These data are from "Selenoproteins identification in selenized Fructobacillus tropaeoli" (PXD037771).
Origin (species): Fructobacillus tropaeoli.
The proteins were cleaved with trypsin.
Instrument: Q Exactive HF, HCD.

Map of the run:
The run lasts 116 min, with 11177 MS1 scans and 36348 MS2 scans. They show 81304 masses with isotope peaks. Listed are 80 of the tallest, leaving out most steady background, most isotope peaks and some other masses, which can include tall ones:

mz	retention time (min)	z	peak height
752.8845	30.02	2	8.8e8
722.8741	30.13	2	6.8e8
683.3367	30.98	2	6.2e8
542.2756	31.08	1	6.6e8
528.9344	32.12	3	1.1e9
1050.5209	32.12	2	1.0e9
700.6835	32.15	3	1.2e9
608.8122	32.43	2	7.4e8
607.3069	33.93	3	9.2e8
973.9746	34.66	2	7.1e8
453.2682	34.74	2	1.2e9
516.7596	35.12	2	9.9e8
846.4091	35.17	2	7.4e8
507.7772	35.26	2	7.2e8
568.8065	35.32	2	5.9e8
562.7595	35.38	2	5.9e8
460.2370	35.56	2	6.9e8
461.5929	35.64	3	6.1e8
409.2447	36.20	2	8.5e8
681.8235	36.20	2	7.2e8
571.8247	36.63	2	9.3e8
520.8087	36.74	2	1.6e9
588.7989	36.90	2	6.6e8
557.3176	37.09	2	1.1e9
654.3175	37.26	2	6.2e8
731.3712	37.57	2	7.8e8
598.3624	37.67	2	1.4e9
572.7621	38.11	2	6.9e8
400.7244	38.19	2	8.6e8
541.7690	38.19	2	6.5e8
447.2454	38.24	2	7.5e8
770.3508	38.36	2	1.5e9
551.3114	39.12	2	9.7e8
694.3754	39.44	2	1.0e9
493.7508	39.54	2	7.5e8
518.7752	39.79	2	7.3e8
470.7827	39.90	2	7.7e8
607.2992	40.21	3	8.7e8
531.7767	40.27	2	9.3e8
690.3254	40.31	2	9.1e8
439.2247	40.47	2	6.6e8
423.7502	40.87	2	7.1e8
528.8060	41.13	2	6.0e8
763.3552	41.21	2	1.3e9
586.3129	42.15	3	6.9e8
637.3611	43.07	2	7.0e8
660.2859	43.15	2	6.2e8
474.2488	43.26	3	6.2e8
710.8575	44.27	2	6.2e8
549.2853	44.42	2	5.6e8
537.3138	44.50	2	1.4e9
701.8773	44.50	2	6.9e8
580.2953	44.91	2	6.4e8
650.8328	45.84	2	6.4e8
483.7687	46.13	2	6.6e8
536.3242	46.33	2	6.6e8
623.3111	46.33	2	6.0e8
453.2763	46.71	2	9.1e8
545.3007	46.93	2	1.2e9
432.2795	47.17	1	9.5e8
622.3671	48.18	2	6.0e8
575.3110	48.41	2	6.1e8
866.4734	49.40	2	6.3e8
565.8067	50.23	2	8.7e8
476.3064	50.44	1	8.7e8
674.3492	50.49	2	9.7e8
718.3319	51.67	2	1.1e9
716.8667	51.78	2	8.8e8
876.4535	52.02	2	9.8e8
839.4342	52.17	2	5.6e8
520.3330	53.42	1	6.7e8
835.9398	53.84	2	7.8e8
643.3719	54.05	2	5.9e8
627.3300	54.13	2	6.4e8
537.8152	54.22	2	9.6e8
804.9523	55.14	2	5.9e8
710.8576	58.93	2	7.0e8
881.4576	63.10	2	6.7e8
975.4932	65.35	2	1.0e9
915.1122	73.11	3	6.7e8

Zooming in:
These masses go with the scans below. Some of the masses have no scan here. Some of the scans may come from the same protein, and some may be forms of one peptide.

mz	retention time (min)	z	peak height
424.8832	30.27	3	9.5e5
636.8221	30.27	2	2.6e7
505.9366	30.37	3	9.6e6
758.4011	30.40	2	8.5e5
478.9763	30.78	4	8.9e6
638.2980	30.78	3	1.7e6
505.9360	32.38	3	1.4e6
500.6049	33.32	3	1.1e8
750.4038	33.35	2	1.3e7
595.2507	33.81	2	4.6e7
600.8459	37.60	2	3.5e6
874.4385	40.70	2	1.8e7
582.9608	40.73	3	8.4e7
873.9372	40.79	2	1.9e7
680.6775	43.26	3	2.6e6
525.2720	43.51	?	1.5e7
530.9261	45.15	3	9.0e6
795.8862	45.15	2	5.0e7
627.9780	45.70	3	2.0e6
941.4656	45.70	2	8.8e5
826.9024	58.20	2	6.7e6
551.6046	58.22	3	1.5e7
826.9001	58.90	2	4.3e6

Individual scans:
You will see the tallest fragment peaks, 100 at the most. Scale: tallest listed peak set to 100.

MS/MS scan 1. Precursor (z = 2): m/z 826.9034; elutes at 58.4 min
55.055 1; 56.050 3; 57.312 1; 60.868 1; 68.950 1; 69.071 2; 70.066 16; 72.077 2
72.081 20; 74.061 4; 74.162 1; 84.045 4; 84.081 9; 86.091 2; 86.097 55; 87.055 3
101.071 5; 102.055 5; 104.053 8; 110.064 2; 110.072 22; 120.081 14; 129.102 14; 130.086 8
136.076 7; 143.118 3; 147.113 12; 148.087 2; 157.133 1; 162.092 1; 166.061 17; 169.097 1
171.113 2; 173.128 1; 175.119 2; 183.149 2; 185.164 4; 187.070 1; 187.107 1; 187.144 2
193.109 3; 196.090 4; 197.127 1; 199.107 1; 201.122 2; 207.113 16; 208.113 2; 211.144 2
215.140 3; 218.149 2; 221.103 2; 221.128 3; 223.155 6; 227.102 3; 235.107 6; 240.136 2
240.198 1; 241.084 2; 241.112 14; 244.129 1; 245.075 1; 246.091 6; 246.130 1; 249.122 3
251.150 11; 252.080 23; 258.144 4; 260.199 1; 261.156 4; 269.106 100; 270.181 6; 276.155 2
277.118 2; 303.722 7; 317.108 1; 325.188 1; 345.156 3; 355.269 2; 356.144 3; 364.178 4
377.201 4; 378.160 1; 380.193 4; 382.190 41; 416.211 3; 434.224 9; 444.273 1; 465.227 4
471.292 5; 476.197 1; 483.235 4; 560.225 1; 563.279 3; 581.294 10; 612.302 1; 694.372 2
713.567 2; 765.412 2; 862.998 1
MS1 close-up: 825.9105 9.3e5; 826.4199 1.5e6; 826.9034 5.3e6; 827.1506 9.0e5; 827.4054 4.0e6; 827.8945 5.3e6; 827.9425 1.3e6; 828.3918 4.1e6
Assignments: [(74.06, "imm(T)"), (84.05, "imm(E-H2O)"), (84.08, "imm(K-NH3)"), (86.10, "imm(L/I)"), (102.06, "imm(E)"), (104.05, "imm(M)"), (110.07, "imm(H)"), (120.08, "imm(F)"), (129.10, "y1-H2O"), (130.09, "y1-NH3"), (147.11, "y1"), (187.14, "int. LT-CO"), (197.13, "int. LT-H2O"), (215.14, "int. LT"), (221.13, "int. TF-CO"), (223.16, "int. HL-CO"), (241.11, "a2"), (249.12, "int. TF"), (251.15, "int. HL"), (258.14, "y2-H2O"), (269.11, "b2"), (276.16, "y2"), (277.12, "int. FE"), (364.18, "b3-H2O"), (377.20, "y3"), (382.19, "b3"), (416.21, "y4-H2O"), (434.22, "y4"), (465.23, "b4-H2O"), (483.24, "b4"), (563.28, "y5-H2O"), (581.29, "y5"), (612.30, "b5-H2O"), (694.37, "y6"), (765.41, "y7")]
Peptide call: MHLTFEEAIFGTEK [near certain]
From: DnaJ-class molecular chaperone with C-terminal Zn finger domain (DnaJ) (R53137_KAKDMLNK_00125, A0ABN9YM64)

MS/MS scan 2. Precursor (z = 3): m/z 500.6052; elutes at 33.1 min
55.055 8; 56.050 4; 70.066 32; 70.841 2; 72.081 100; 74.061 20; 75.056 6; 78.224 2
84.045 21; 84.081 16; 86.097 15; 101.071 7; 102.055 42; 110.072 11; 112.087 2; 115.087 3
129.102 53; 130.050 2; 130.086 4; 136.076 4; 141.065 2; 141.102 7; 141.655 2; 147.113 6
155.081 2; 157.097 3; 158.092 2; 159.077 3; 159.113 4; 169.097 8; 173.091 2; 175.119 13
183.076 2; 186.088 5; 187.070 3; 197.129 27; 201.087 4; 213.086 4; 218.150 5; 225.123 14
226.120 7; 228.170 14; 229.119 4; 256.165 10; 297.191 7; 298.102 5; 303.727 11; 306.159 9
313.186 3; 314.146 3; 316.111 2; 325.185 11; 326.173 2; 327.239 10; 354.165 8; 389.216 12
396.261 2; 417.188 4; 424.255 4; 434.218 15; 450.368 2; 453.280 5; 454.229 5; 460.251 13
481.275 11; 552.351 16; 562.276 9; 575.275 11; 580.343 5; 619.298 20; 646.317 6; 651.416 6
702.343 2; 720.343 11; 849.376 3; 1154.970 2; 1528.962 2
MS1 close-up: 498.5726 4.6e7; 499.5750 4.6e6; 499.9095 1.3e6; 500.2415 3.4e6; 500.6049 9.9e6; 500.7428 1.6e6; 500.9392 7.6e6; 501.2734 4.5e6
Assignments: [(70.07, "imm(P)"), (72.08, "imm(V)"), (74.06, "imm(T)"), (84.05, "imm(E-H2O)"), (84.08, "imm(K-NH3)"), (101.07, "imm(Q)"), (102.06, "imm(E)"), (112.09, "imm(R-NH3)"), (158.09, "y1-NH3"), (175.12, "y1"), (226.12, "int. PAG"), (228.17, "b2"), (306.16, "y2"), (314.15, "int. GQQ"), (325.19, "int. VPAG"), (327.24, "b3"), (396.26, "int. KVPA"), (417.19, "y3-NH3"), (434.22, "y3"), (454.23, "int. PAGVE"), (552.35, "b6"), (562.28, "y4"), (619.30, "y5"), (651.42, "b7"), (720.34, "y6")]
Peptide call: VKVPAGVETGQQMR [near certain]
From: DnaJ-class molecular chaperone with C-terminal Zn finger domain (DnaJ) (R53137_KAKDMLNK_00125, A0ABN9YM64)

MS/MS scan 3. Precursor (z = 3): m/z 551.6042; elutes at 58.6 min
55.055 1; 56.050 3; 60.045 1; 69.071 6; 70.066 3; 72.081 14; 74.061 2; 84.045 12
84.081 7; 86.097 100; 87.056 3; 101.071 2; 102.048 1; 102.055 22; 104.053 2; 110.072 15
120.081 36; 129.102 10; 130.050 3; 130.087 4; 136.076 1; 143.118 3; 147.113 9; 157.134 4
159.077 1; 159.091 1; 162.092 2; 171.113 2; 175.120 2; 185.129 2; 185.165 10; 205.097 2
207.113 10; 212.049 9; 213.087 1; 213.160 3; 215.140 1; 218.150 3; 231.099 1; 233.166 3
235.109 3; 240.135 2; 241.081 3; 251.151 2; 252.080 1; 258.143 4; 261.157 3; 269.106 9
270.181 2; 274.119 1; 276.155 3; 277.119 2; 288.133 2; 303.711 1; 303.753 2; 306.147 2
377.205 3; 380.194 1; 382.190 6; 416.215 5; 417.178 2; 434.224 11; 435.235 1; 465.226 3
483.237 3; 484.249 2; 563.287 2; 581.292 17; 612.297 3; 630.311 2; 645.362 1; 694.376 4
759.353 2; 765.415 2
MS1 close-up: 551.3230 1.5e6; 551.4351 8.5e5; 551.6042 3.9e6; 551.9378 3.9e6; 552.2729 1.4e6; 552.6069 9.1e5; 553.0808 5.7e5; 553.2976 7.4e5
The same neutral mass as scan 1, at another charge and at about the same time. Shared peaks include that scan's b4, y1, y2, y3, y4, y5, y6 and y7.
Assignments: [(74.06, "y1(2+)"), (84.05, "imm(E-H2O)"), (84.08, "imm(K-NH3)"), (86.10, "imm(L/I)"), (102.06, "imm(E)"), (104.05, "imm(M)"), (110.07, "imm(H)"), (120.08, "imm(F)"), (129.10, "y1-H2O"), (130.09, "y1-NH3"), (147.11, "y1"), (157.13, "int. AI-CO"), (159.08, "int. GT"), (185.13, "int. AI"), (205.10, "int. FG"), (213.09, "int. TE-H2O"), (215.14, "int. LT"), (231.10, "int. TE"), (251.15, "int. HL"), (258.14, "y2-H2O"), (269.11, "b2"), (276.16, "y2"), (277.12, "int. FE"), (288.13, "int. FGT-H2O"), (306.15, "int. FGT"), (377.21, "y3"), (382.19, "b3"), (416.22, "y4-H2O"), (434.22, "y4"), (465.23, "b4-H2O"), (483.24, "b4"), (563.29, "y5-H2O"), (581.29, "y5"), (612.30, "b5-H2O"), (630.31, "b5"), (694.38, "y6"), (759.35, "b6"), (765.42, "y7")]
Peptide call: MHLTFEEAIFGTEK [near certain]
From: DnaJ-class molecular chaperone with C-terminal Zn finger domain (DnaJ) (R53137_KAKDMLNK_00125, A0ABN9YM64)

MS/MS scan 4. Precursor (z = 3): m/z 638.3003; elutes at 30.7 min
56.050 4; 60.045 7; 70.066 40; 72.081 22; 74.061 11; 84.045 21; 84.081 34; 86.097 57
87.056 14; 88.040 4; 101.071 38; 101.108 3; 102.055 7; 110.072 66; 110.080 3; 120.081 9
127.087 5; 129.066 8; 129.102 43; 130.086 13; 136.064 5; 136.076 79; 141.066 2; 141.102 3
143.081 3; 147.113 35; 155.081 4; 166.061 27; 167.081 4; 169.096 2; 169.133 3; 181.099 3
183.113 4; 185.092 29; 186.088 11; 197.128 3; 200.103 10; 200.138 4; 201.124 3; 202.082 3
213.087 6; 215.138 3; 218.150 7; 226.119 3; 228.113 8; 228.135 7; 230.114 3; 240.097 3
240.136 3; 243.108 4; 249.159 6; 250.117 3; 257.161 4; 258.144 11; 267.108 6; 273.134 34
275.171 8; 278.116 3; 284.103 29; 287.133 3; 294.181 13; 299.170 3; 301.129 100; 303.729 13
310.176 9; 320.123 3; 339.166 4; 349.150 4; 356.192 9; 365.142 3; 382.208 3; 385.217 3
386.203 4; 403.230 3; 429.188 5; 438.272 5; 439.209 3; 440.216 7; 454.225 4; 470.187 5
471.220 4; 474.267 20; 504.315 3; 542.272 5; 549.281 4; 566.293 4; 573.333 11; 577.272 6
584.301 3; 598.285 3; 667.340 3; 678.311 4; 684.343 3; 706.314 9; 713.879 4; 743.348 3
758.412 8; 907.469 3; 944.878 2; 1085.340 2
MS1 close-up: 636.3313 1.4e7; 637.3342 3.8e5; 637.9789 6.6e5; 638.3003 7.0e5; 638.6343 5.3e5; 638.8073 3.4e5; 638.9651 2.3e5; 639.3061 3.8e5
Assignments: [(70.07, "imm(P)"), (74.06, "y1(2+)"), (84.05, "imm(E-H2O)"), (84.08, "imm(K-NH3)"), (86.10, "imm(L/I)"), (87.06, "imm(N)"), (88.04, "imm(D)"), (101.07, "int. GA-CO"), (101.11, "imm(K)"), (102.06, "imm(E)"), (110.07, "imm(H)"), (127.09, "int. PG-CO"), (129.07, "int. GA"), (129.10, "y1-H2O"), (130.09, "y1-NH3"), (136.08, "imm(Y)"), (147.11, "y1"), (155.08, "int. PG"), (185.09, "int. PD-CO"), (200.14, "int. LN-CO"), (213.09, "int. PD"), (226.12, "int. PGA"), (228.14, "int. LN"), (267.11, "int. HE"), (273.13, "a2"), (301.13, "b2"), (310.18, "y2"), (438.27, "y3"), (439.21, "b7(2+)"), (440.22, "int. PDLN"), (454.23, "y8(2+)"), (470.19, "int. PGAED"), (577.27, "int. PDLNH"), (598.29, "int. PGAEDK"), (706.31, "int. PDLNHE"), (907.47, "y8")]
Peptide call: YHPDLNHEPGAEDKYK [very likely]
From: DnaJ-class molecular chaperone with C-terminal Zn finger domain (DnaJ) (R53137_KAKDMLNK_00125, A0ABN9YM64)

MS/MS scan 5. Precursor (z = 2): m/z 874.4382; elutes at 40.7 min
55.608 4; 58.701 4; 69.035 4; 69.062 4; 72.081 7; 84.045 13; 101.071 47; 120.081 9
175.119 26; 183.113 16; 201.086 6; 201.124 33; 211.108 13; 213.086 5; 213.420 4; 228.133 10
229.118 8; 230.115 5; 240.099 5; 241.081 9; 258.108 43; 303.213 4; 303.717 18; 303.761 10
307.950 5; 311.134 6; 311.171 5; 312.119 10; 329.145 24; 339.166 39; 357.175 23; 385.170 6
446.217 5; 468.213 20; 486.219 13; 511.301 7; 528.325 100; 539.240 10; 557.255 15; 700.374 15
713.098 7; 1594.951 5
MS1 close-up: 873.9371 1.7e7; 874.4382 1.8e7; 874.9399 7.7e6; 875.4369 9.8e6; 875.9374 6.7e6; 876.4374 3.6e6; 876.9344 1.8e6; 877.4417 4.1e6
Assignments: [(72.08, "imm(V)"), (84.05, "imm(E-H2O)"), (101.07, "imm(Q)"), (120.08, "imm(F)"), (175.12, "y1"), (201.09, "int. EA"), (201.12, "a2"), (211.11, "b2-H2O"), (213.09, "int. DP"), (228.13, "int. VQ"), (229.12, "b2"), (230.12, "int. QE-CO"), (240.10, "int. QE-H2O"), (258.11, "int. QE"), (303.21, "y2"), (311.13, "int. QEA-H2O"), (329.15, "int. QEA"), (339.17, "b3-H2O"), (357.18, "b3"), (486.22, "b4"), (511.30, "y4-NH3"), (528.33, "y4"), (539.24, "b5-H2O"), (557.26, "b5"), (700.37, "y6")]
Peptide call: EVQEAFETLGDPQKR via the M+1 peak [near certain]
From: DnaJ-class molecular chaperone with C-terminal Zn finger domain (DnaJ) (R53137_KAKDMLNK_00125, A0ABN9YM64)

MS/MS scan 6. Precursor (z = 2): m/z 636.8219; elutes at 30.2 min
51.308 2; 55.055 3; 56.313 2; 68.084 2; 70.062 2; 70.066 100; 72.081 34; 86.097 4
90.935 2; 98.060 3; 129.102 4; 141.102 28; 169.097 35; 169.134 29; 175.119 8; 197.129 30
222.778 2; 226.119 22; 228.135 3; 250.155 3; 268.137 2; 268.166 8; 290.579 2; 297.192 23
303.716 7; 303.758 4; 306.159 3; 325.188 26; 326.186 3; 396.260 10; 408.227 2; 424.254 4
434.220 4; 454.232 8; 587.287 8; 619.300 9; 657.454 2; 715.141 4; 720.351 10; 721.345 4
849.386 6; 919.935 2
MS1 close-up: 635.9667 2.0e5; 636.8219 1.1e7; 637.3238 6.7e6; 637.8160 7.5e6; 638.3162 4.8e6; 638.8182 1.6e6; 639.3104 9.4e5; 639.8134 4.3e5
Against scan 2, this peptide measures about 227.16 Da lighter. Recurring here: that scan's y1, y2, y3, y5 and y6. Shifted by that mass: scan 2's b6 to 325.19 (b4 here), b7 to 424.25 (b5 here).
Assignments: [(70.07, "imm(P)"), (72.08, "imm(V)"), (141.10, "int. PA-CO"), (169.10, "int. PA"), (169.13, "a2"), (175.12, "y1"), (197.13, "b2"), (226.12, "int. PAG"), (228.14, "int. AGV"), (250.16, "b3-H2O"), (268.17, "b3"), (297.19, "a4"), (306.16, "y2"), (325.19, "b4"), (396.26, "a5"), (424.25, "b5"), (434.22, "y3"), (454.23, "int. PAGVE"), (587.29, "y11(2+)"), (619.30, "y5"), (720.35, "y6"), (849.39, "y7")]
Peptide call: VPAGVETGQQMR [near certain]
From: DnaJ-class molecular chaperone with C-terminal Zn finger domain (DnaJ) (R53137_KAKDMLNK_00125, A0ABN9YM64)

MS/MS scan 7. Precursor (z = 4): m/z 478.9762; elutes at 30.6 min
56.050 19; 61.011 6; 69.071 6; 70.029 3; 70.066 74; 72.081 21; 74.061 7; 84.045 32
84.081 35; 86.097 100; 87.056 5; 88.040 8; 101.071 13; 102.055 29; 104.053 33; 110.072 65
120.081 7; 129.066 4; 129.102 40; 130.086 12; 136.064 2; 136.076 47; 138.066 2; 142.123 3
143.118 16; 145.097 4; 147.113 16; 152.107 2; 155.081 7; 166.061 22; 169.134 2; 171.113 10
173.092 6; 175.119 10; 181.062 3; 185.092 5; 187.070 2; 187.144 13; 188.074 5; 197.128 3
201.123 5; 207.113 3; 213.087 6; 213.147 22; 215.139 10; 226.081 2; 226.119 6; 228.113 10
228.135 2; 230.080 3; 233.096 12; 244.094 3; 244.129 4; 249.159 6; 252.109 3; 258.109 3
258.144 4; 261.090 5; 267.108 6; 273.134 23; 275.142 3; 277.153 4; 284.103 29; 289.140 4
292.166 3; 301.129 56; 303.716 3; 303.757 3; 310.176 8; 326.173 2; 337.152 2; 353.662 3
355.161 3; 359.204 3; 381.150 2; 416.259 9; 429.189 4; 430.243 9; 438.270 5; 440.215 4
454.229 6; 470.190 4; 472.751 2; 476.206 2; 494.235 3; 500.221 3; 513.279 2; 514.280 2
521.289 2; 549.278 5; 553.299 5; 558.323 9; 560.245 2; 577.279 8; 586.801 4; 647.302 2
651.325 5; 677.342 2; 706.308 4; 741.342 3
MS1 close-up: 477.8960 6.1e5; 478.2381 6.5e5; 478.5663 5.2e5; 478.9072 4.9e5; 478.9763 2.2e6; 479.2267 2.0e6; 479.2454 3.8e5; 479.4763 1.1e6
Same neutral mass as scan 4, in a different charge state and at about the same time. Shared peaks include scan 4's b2, y1, y1(2+), y2, y3 and y8(2+).
Assignments: [(70.07, "imm(P)"), (74.06, "y1(2+)"), (84.05, "imm(E-H2O)"), (84.08, "imm(K-NH3)"), (86.10, "imm(L/I)"), (87.06, "imm(N)"), (88.04, "imm(D)"), (102.06, "imm(E)"), (110.07, "imm(H)"), (129.10, "y1-H2O"), (130.09, "y1-NH3"), (136.08, "imm(Y)"), (147.11, "y1"), (226.12, "int. PGA"), (258.11, "int. GAE"), (273.13, "a2"), (277.15, "y4(2+)"), (292.17, "y2-H2O"), (301.13, "b2"), (310.18, "y2"), (326.17, "int. PDL"), (355.16, "int. EPGA"), (381.15, "int. NHE"), (438.27, "y3"), (440.22, "int. PDLN"), (454.23, "y8(2+)"), (470.19, "int. PGAED"), (494.24, "int. LNHE"), (553.30, "y4")]
Peptide call: YHPDLNHEPGAEDKYK [very likely]
From: DnaJ-class molecular chaperone with C-terminal Zn finger domain (DnaJ) (R53137_KAKDMLNK_00125, A0ABN9YM64)

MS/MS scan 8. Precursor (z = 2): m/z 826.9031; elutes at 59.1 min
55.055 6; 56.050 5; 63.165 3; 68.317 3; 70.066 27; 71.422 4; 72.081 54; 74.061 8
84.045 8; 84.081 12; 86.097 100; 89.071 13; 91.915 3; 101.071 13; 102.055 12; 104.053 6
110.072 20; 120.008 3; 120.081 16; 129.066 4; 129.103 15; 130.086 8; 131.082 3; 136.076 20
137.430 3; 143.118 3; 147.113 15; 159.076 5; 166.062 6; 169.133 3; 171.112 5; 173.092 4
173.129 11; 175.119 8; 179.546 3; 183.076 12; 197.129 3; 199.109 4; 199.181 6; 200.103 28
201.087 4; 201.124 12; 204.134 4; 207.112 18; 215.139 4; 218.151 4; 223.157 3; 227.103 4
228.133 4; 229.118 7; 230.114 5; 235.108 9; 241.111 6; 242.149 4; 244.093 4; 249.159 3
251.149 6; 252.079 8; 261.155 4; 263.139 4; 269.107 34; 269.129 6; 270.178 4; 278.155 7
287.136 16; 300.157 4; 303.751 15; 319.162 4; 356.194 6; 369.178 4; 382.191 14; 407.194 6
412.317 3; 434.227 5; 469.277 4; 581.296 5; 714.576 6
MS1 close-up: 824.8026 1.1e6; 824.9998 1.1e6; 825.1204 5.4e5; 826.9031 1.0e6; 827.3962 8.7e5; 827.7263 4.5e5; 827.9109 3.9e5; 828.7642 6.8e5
The same precursor as scan 1. Recurring here: that scan's b2, b3, y1, y4 and y5.
Assignments: [(74.06, "imm(T)"), (84.05, "imm(E-H2O)"), (84.08, "imm(K-NH3)"), (86.10, "imm(L/I)"), (102.06, "imm(E)"), (104.05, "imm(M)"), (110.07, "imm(H)"), (120.08, "imm(F)"), (129.10, "y1-H2O"), (130.09, "y1-NH3"), (147.11, "y1"), (241.11, "a2"), (269.11, "b2"), (382.19, "b3"), (434.23, "y4"), (581.30, "y5")]
Peptide call: MHLTFEEAIFGTEK [very likely]
From: DnaJ-class molecular chaperone with C-terminal Zn finger domain (DnaJ) (R53137_KAKDMLNK_00125, A0ABN9YM64)

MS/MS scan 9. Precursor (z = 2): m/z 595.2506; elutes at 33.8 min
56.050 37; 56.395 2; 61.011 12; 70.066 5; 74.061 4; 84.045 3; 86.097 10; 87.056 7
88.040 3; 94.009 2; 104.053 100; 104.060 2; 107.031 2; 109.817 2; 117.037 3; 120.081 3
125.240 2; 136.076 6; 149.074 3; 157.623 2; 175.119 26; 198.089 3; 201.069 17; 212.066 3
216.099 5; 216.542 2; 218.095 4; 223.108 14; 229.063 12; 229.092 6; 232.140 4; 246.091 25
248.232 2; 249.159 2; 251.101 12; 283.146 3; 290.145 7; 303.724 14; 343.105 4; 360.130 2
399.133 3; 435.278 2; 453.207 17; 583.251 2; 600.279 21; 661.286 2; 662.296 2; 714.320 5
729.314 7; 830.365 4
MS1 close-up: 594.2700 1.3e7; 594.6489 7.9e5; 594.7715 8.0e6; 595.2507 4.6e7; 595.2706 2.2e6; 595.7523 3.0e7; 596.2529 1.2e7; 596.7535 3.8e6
Assignments: [(74.06, "imm(T)"), (84.05, "imm(E-H2O)"), (87.06, "imm(N)"), (88.04, "imm(D)"), (104.05, "imm(M)"), (120.08, "imm(F)"), (136.08, "imm(Y)"), (175.12, "y1"), (198.09, "int. NT-H2O"), (216.10, "int. NT"), (218.10, "a2"), (229.06, "b2-NH3"), (229.09, "int. NN"), (246.09, "b2"), (290.15, "y2"), (343.11, "b3-NH3"), (360.13, "b3"), (453.21, "y3"), (583.25, "y4-NH3"), (600.28, "y4"), (729.31, "y5"), (830.37, "y6")]
Peptide call: MNNTEFYDR [near certain]
From: DnaJ-class molecular chaperone with C-terminal Zn finger domain (DnaJ) (R53137_KAKDMLNK_00125, A0ABN9YM64)

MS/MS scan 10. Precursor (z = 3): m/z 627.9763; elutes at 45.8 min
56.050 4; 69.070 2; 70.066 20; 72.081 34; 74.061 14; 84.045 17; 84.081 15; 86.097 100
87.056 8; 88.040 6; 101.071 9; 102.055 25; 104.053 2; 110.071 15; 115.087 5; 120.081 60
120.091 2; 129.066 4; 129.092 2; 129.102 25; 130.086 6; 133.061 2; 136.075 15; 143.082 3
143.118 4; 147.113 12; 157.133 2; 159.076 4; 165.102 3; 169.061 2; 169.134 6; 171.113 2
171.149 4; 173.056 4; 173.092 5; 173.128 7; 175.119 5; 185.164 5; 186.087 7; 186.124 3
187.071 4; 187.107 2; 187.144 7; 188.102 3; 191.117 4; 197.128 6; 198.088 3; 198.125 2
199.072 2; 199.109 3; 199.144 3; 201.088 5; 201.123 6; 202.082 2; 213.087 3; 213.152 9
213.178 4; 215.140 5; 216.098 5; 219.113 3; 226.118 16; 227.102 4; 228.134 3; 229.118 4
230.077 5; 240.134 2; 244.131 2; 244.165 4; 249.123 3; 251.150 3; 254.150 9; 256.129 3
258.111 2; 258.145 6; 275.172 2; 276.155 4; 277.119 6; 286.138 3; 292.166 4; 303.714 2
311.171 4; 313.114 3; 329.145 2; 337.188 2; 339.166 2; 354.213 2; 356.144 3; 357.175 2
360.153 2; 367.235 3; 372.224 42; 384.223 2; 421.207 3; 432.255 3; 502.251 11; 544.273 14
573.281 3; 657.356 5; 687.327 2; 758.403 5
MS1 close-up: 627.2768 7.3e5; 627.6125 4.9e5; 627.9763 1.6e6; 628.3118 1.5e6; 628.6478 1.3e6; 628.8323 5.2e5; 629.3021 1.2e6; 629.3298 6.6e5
Assignments: [(70.07, "imm(P)"), (72.08, "imm(V)"), (74.06, "y1(2+)"), (84.05, "imm(E-H2O)"), (84.08, "imm(K-NH3)"), (86.10, "imm(L/I)"), (88.04, "imm(D)"), (101.07, "imm(Q)"), (102.06, "imm(E)"), (120.08, "imm(F)"), (129.10, "y1-H2O"), (130.09, "y1-NH3"), (136.08, "imm(Y)"), (143.12, "int. LG-CO"), (147.11, "y1"), (171.11, "int. LG"), (173.06, "int. GD"), (173.09, "int. EA-CO"), (187.14, "int. TL-CO"), (191.12, "int. AF-CO"), (197.13, "int. TL-H2O"), (198.13, "int. PQ-CO"), (201.09, "int. EA"), (201.12, "int. EV-CO"), (213.09, "int. DP"), (215.14, "int. TL"), (219.11, "int. AF"), (226.12, "int. PQ"), (228.13, "int. VQ"), (229.12, "int. EV"), (244.13, "y4(2+)"), (249.12, "int. FE-CO"), (258.15, "y2-NH3"), (275.17, "y2"), (277.12, "int. FE"), (286.14, "int. LGD"), (292.17, "b2"), (329.15, "int. QEA"), (339.17, "int. EVQ-H2O"), (354.21, "y3-H2O"), (357.18, "int. EVQ"), (372.22, "y3"), (421.21, "b3"), (544.27, "y5"), (657.36, "y6"), (758.40, "y7")]
Peptide call: YKEVQEAFETLGDPQK [very likely]
From: DnaJ-class molecular chaperone with C-terminal Zn finger domain (DnaJ) (R53137_KAKDMLNK_00125, A0ABN9YM64)

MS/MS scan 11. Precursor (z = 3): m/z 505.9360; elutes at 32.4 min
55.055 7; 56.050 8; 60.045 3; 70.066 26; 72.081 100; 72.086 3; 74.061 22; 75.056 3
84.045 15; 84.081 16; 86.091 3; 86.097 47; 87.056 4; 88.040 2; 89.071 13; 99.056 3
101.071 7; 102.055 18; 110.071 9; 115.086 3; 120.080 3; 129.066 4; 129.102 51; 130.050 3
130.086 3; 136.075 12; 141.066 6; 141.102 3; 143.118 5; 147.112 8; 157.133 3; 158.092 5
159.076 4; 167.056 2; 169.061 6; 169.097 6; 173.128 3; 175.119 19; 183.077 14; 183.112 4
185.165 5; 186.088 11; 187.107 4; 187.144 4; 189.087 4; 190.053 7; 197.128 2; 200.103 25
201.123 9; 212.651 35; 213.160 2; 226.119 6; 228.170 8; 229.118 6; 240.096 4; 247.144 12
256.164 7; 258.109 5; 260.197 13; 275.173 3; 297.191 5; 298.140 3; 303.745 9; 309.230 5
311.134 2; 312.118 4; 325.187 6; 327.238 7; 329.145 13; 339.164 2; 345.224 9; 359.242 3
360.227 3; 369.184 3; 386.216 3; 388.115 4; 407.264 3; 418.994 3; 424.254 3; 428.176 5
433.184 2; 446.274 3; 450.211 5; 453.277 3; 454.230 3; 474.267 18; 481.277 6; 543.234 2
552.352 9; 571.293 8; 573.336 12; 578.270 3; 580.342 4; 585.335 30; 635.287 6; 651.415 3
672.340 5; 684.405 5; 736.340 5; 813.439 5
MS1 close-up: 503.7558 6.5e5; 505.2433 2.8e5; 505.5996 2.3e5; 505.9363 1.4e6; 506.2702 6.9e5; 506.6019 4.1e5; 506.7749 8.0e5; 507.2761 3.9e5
Compared with scan 2, the neutral mass is about 15.99 Da heavier. Shared peaks include that scan's b2, b3, b6, b7 and y1. Moved by the same mass: that scan's y3 to 450.21, y4 to 578.27, y5 to 635.29, y6 to 736.34.
Assignments: [(70.07, "imm(P)"), (72.08, "imm(V)"), (74.06, "imm(T)"), (84.05, "imm(E-H2O)"), (84.08, "imm(K-NH3)"), (101.07, "imm(Q)"), (102.06, "imm(E)"), (158.09, "y1-NH3"), (175.12, "y1"), (212.65, "b4(2+)"), (226.12, "int. PAG"), (228.17, "b2"), (309.23, "b3-H2O"), (325.19, "int. VPAG"), (327.24, "b3"), (386.22, "y3-CH4SO"), (407.26, "b4-NH3"), (433.18, "y3-NH3"), (450.21, "y3"), (454.23, "int. PAGVE"), (552.35, "b6"), (571.29, "y5-CH4SO"), (578.27, "y4"), (635.29, "y5"), (651.42, "b7"), (672.34, "y6-CH4SO"), (736.34, "y6")]
Peptide call: VKVPAGVETGQQM(ox)R [near certain]
From: DnaJ-class molecular chaperone with C-terminal Zn finger domain (DnaJ) (R53137_KAKDMLNK_00125, A0ABN9YM64)
Probably co-isolated: AQEVPEAIR, 2+, precursor 506.78. Ions: b2 200.10, b3 329.15, y3 359.24, y5 585.34, y6 684.41, y7 813.44

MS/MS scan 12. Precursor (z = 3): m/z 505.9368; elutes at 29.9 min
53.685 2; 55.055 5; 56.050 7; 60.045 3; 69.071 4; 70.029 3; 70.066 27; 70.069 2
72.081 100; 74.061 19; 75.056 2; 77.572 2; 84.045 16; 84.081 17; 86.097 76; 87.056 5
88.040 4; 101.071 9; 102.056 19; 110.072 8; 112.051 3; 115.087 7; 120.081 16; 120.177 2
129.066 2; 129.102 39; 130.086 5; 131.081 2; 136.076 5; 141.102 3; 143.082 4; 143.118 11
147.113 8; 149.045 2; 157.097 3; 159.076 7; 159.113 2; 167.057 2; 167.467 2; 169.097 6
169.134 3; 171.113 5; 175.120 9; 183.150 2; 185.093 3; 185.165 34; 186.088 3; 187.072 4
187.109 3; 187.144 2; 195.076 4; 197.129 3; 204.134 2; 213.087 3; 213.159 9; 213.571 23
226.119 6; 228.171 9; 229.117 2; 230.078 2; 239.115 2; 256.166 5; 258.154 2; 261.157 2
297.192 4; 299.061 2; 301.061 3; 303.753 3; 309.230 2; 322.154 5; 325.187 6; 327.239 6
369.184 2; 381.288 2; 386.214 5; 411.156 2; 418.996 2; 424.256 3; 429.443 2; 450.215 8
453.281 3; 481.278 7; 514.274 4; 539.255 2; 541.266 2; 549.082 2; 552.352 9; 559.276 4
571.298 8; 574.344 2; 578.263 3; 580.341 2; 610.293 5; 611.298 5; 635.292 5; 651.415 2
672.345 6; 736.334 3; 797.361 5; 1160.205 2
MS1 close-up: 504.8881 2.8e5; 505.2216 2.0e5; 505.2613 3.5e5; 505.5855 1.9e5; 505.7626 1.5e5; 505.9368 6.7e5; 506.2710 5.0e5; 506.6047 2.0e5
The same precursor as scan 11, but 2 min earlier. Shared peaks include scan 11's b3, b6, b7, y1, y3, y4, y5 and y6.
Assignments: [(70.07, "imm(P)"), (72.08, "imm(V)"), (74.06, "imm(T)"), (84.05, "imm(E-H2O)"), (84.08, "imm(K-NH3)"), (101.07, "imm(Q)"), (102.06, "imm(E)"), (175.12, "y1"), (204.13, "b4-NH3(2+)"), (226.12, "int. PAG"), (228.17, "b2"), (258.15, "y2-CH4SO"), (309.23, "b3-H2O"), (322.15, "y2"), (325.19, "int. VPAG"), (327.24, "b3"), (386.21, "y3-CH4SO"), (450.22, "y3"), (514.27, "y4-CH4SO"), (552.35, "b6"), (571.30, "y5-CH4SO"), (578.26, "y4"), (635.29, "y5"), (651.42, "b7"), (672.35, "y6-CH4SO"), (736.33, "y6")]
Peptide call: VKVPAGVETGQQM(ox)R [near certain]
From: DnaJ-class molecular chaperone with C-terminal Zn finger domain (DnaJ) (R53137_KAKDMLNK_00125, A0ABN9YM64)

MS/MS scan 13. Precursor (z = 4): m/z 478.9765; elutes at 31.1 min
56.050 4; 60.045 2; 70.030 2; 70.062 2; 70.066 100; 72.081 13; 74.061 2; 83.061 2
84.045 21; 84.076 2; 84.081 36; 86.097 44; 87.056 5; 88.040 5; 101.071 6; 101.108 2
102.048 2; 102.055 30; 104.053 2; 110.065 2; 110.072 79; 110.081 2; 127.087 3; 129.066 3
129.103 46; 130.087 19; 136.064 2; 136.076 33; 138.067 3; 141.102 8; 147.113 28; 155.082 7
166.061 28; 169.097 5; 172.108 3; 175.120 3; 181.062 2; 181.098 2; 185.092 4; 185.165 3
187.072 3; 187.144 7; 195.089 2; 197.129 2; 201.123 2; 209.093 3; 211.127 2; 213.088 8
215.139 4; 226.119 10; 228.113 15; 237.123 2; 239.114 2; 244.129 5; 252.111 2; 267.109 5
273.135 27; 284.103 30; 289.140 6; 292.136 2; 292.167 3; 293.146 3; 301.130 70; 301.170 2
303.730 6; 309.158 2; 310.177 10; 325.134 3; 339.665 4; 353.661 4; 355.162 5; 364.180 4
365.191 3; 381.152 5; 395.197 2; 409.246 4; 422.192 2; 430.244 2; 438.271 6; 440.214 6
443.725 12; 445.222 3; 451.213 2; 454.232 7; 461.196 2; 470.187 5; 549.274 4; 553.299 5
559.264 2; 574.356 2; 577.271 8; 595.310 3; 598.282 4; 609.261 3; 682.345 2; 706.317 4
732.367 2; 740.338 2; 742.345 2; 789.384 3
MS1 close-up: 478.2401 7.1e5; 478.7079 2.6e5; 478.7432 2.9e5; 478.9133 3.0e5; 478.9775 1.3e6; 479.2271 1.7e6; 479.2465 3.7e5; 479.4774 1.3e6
The same precursor as scan 7 and at about the same time. The peaks in common include scan 7's b2, y1, y1(2+), y2, y3, y4 and y8(2+).
Assignments: [(70.07, "imm(P)"), (74.06, "y1(2+)"), (84.05, "imm(E-H2O)"), (84.08, "imm(K-NH3)"), (86.10, "imm(L/I)"), (87.06, "imm(N)"), (88.04, "imm(D)"), (101.07, "int. GA-CO"), (101.11, "imm(K)"), (102.06, "imm(E)"), (110.07, "imm(H)"), (127.09, "int. PG-CO"), (129.07, "int. GA"), (129.10, "y1-H2O"), (130.09, "y1-NH3"), (136.08, "imm(Y)"), (147.11, "y1"), (155.08, "int. PG"), (185.09, "int. PD-CO"), (211.13, "y3-NH3(2+)"), (213.09, "int. PD"), (226.12, "int. PGA"), (239.11, "int. HE-CO"), (244.13, "int. DK"), (252.11, "int. NH"), (267.11, "int. HE"), (273.14, "a2"), (292.17, "y2-H2O"), (293.15, "y2-NH3"), (301.13, "b2"), (310.18, "y2"), (355.16, "int. EPGA"), (365.19, "int. LNH"), (381.15, "int. NHE"), (438.27, "y3"), (440.21, "int. PDLN"), (445.22, "y8-H2O(2+)"), (454.23, "y8(2+)"), (470.19, "int. PGAED"), (553.30, "y4"), (577.27, "int. PDLNH"), (598.28, "int. PGAEDK"), (682.35, "y5"), (706.32, "int. PDLNHE"), (740.34, "b6")]
Peptide call: YHPDLNHEPGAEDKYK [near certain]
From: DnaJ-class molecular chaperone with C-terminal Zn finger domain (DnaJ) (R53137_KAKDMLNK_00125, A0ABN9YM64)

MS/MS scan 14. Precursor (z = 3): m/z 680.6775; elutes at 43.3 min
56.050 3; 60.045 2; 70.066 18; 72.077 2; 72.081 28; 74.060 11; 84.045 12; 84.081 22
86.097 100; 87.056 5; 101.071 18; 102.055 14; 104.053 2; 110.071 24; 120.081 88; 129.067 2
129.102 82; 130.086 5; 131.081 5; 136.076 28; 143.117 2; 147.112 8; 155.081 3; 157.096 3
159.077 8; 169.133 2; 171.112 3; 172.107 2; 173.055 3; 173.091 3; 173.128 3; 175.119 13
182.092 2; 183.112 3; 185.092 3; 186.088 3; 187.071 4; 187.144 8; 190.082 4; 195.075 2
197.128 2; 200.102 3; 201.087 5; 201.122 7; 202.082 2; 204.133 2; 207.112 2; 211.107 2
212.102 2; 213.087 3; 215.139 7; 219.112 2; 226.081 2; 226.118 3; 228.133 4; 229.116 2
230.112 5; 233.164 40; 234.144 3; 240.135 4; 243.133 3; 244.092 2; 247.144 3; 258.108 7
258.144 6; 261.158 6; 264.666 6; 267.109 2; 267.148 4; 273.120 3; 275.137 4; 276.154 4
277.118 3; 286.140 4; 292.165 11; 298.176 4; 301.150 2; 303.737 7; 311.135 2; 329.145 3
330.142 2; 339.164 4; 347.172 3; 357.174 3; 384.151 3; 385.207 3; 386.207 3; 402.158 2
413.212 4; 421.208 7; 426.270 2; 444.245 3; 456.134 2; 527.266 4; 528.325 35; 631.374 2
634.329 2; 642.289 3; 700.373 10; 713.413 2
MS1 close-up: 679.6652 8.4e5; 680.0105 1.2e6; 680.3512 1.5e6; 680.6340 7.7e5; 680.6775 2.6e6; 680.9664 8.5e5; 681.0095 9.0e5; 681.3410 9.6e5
Assignments: nothing assigned
Peptide call: unknown

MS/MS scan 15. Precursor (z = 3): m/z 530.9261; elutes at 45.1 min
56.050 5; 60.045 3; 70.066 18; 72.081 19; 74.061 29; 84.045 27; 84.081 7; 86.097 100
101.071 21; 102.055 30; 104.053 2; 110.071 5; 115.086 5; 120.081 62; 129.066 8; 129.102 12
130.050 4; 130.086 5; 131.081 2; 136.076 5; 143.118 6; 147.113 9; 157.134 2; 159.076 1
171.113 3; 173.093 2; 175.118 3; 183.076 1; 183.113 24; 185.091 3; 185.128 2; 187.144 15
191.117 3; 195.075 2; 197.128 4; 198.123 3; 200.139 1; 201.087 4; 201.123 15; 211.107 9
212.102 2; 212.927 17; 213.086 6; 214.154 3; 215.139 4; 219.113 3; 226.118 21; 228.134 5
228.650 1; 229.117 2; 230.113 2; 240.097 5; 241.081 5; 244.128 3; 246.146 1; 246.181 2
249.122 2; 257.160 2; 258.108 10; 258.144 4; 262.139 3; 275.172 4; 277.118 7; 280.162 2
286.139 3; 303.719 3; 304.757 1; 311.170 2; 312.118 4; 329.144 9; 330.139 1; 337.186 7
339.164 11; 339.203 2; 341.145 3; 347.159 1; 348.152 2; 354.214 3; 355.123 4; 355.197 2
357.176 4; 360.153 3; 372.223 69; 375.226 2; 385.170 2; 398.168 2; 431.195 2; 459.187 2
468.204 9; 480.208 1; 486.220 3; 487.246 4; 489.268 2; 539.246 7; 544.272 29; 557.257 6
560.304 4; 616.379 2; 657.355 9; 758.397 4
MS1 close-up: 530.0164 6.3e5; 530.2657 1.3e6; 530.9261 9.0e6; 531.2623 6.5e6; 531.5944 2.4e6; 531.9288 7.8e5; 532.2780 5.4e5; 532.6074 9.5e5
Against scan 10, the neutral mass is about 291.15 Da lighter. Shared peaks include scan 10's y1, y1(2+), y2, y3, y4(2+), y5, y6 and y7.
Assignments: [(70.07, "imm(P)"), (72.08, "imm(V)"), (74.06, "y1(2+)"), (84.05, "imm(E-H2O)"), (84.08, "imm(K-NH3)"), (86.10, "imm(L/I)"), (101.07, "imm(Q)"), (102.06, "a1"), (120.08, "imm(F)"), (129.10, "y1-H2O"), (130.09, "y1-NH3"), (143.12, "int. LG-CO"), (147.11, "y1"), (171.11, "int. LG"), (173.09, "int. EA-CO"), (183.08, "int. EA-H2O"), (185.09, "int. DP-CO"), (187.14, "int. TL-CO"), (191.12, "int. AF-CO"), (197.13, "int. TL-H2O"), (198.12, "int. PQ-CO"), (200.14, "int. VQ-CO"), (201.09, "int. EA"), (201.12, "a2"), (211.11, "b2-H2O"), (213.09, "int. DP"), (215.14, "int. TL"), (219.11, "int. AF"), (226.12, "int. PQ"), (228.13, "int. VQ"), (229.12, "b2"), (230.11, "int. QE-CO"), (240.10, "int. QE-H2O"), (244.13, "y4(2+)"), (249.12, "int. FE-CO"), (257.16, "y2-H2O"), (258.11, "int. QE"), (258.14, "y2-NH3"), (275.17, "y2"), (277.12, "int. FE"), (286.14, "int. LGD"), (329.14, "int. QEA"), (339.16, "b3-H2O"), (341.15, "int. DPQ"), (354.21, "y3-H2O"), (355.20, "y3-NH3"), (357.18, "b3"), (372.22, "y3"), (398.17, "int. GDPQ"), (468.20, "b4-H2O"), (486.22, "b4"), (487.25, "y4"), (539.25, "b5-H2O"), (544.27, "y5"), (557.26, "b5"), (657.36, "y6"), (758.40, "y7")]
Peptide call: EVQEAFETLGDPQK [near certain]
From: DnaJ-class molecular chaperone with C-terminal Zn finger domain (DnaJ) (R53137_KAKDMLNK_00125, A0ABN9YM64)

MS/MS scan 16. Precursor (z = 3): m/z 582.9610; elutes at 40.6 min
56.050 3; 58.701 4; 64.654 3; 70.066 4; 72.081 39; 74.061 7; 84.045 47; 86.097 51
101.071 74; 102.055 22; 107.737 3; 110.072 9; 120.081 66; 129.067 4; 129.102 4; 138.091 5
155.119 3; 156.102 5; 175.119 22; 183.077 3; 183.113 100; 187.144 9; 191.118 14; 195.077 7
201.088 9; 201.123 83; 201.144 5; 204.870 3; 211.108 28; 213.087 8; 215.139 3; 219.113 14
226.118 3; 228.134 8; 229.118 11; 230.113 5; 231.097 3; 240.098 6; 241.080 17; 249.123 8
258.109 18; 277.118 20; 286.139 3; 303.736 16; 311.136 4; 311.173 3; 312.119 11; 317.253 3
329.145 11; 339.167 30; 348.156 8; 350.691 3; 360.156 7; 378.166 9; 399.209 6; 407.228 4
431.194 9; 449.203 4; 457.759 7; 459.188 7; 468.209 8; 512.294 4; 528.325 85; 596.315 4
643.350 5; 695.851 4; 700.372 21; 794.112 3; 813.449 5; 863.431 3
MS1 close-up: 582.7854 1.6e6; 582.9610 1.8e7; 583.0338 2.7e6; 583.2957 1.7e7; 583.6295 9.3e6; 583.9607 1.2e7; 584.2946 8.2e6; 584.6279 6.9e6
Relative to scan 15, the neutral mass is about 156.10 Da heavier. Shared peaks include scan 15's b2. Shifted by that mass: scan 15's y3 to 528.33 (y4 here), y4 to 643.35 (y5 here), y5 to 700.37 (y6 here), y6 to 813.45 (y7 here).
Assignments: [(70.07, "imm(P)"), (72.08, "imm(V)"), (74.06, "imm(T)"), (84.05, "imm(E-H2O)"), (86.10, "imm(L/I)"), (101.07, "imm(Q)"), (102.06, "a1"), (120.08, "imm(F)"), (175.12, "y1"), (183.08, "int. EA-H2O"), (187.14, "int. TL-CO"), (191.12, "int. AF-CO"), (201.09, "int. EA"), (201.12, "a2"), (211.11, "b2-H2O"), (213.09, "int. DP"), (215.14, "int. TL"), (219.11, "int. AF"), (226.12, "int. PQ"), (228.13, "int. VQ"), (229.12, "b2"), (230.11, "int. QE-CO"), (231.10, "int. ET"), (240.10, "int. QE-H2O"), (249.12, "int. FE-CO"), (258.11, "int. QE"), (277.12, "int. FE"), (286.14, "int. LGD"), (311.14, "int. QEA-H2O"), (329.15, "int. QEA"), (339.17, "b3-H2O"), (348.16, "int. EAF"), (350.69, "y6(2+)"), (360.16, "int. FET-H2O"), (378.17, "int. FET"), (407.23, "y7(2+)"), (449.20, "int. AFET"), (457.76, "y8(2+)"), (468.21, "b4-H2O"), (528.33, "y4"), (643.35, "y5"), (695.85, "y12(2+)"), (700.37, "y6"), (813.45, "y7")]
Peptide call: EVQEAFETLGDPQKR [near certain]
From: DnaJ-class molecular chaperone with C-terminal Zn finger domain (DnaJ) (R53137_KAKDMLNK_00125, A0ABN9YM64)

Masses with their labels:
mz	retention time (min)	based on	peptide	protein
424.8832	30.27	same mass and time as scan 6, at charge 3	VPAGVETGQQMR	DnaJ-class molecular chaperone with C-terminal Zn finger domain (DnaJ) (A0ABN9YM64)
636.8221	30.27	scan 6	VPAGVETGQQMR	DnaJ-class molecular chaperone with C-terminal Zn finger domain (DnaJ) (A0ABN9YM64)
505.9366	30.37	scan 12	VKVPAGVETGQQM(ox)R	DnaJ-class molecular chaperone with C-terminal Zn finger domain (DnaJ) (A0ABN9YM64)
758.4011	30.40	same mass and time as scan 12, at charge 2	VKVPAGVETGQQM(ox)R	DnaJ-class molecular chaperone with C-terminal Zn finger domain (DnaJ) (A0ABN9YM64)
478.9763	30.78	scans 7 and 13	YHPDLNHEPGAEDKYK	DnaJ-class molecular chaperone with C-terminal Zn finger domain (DnaJ) (A0ABN9YM64)
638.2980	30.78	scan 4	YHPDLNHEPGAEDKYK	DnaJ-class molecular chaperone with C-terminal Zn finger domain (DnaJ) (A0ABN9YM64)
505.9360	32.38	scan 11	VKVPAGVETGQQM(ox)R	DnaJ-class molecular chaperone with C-terminal Zn finger domain (DnaJ) (A0ABN9YM64)
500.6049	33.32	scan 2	VKVPAGVETGQQMR	DnaJ-class molecular chaperone with C-terminal Zn finger domain (DnaJ) (A0ABN9YM64)
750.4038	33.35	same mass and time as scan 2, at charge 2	VKVPAGVETGQQMR	DnaJ-class molecular chaperone with C-terminal Zn finger domain (DnaJ) (A0ABN9YM64)
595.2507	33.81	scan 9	MNNTEFYDR	DnaJ-class molecular chaperone with C-terminal Zn finger domain (DnaJ) (A0ABN9YM64)
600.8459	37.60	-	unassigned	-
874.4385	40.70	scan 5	EVQEAFETLGDPQKR via the M+1 peak	DnaJ-class molecular chaperone with C-terminal Zn finger domain (DnaJ) (A0ABN9YM64)
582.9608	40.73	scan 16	EVQEAFETLGDPQKR	DnaJ-class molecular chaperone with C-terminal Zn finger domain (DnaJ) (A0ABN9YM64)
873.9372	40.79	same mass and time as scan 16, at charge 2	EVQEAFETLGDPQKR	DnaJ-class molecular chaperone with C-terminal Zn finger domain (DnaJ) (A0ABN9YM64)
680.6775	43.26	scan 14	unassigned	-
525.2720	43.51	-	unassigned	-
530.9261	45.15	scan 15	EVQEAFETLGDPQK	DnaJ-class molecular chaperone with C-terminal Zn finger domain (DnaJ) (A0ABN9YM64)
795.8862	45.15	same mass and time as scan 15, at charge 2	EVQEAFETLGDPQK	DnaJ-class molecular chaperone with C-terminal Zn finger domain (DnaJ) (A0ABN9YM64)
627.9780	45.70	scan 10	YKEVQEAFETLGDPQK	DnaJ-class molecular chaperone with C-terminal Zn finger domain (DnaJ) (A0ABN9YM64)
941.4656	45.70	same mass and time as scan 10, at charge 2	YKEVQEAFETLGDPQK	DnaJ-class molecular chaperone with C-terminal Zn finger domain (DnaJ) (A0ABN9YM64)
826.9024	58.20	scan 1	MHLTFEEAIFGTEK	DnaJ-class molecular chaperone with C-terminal Zn finger domain (DnaJ) (A0ABN9YM64)
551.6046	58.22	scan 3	MHLTFEEAIFGTEK	DnaJ-class molecular chaperone with C-terminal Zn finger domain (DnaJ) (A0ABN9YM64)
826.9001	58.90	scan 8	MHLTFEEAIFGTEK	DnaJ-class molecular chaperone with C-terminal Zn finger domain (DnaJ) (A0ABN9YM64)

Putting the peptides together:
- Scans 1, 2, 3, 4, 5, 6, 7, 8, 9, 10, 11, 12, 13, 15 and 16: 8 peptides of DnaJ-class molecular chaperone with C-terminal Zn finger domain (DnaJ) (R53137_KAKDMLNK_00125, A0ABN9YM64). These scans cover residues 1-9, 32-62, 124-137 and 155-168 of its 303 residues.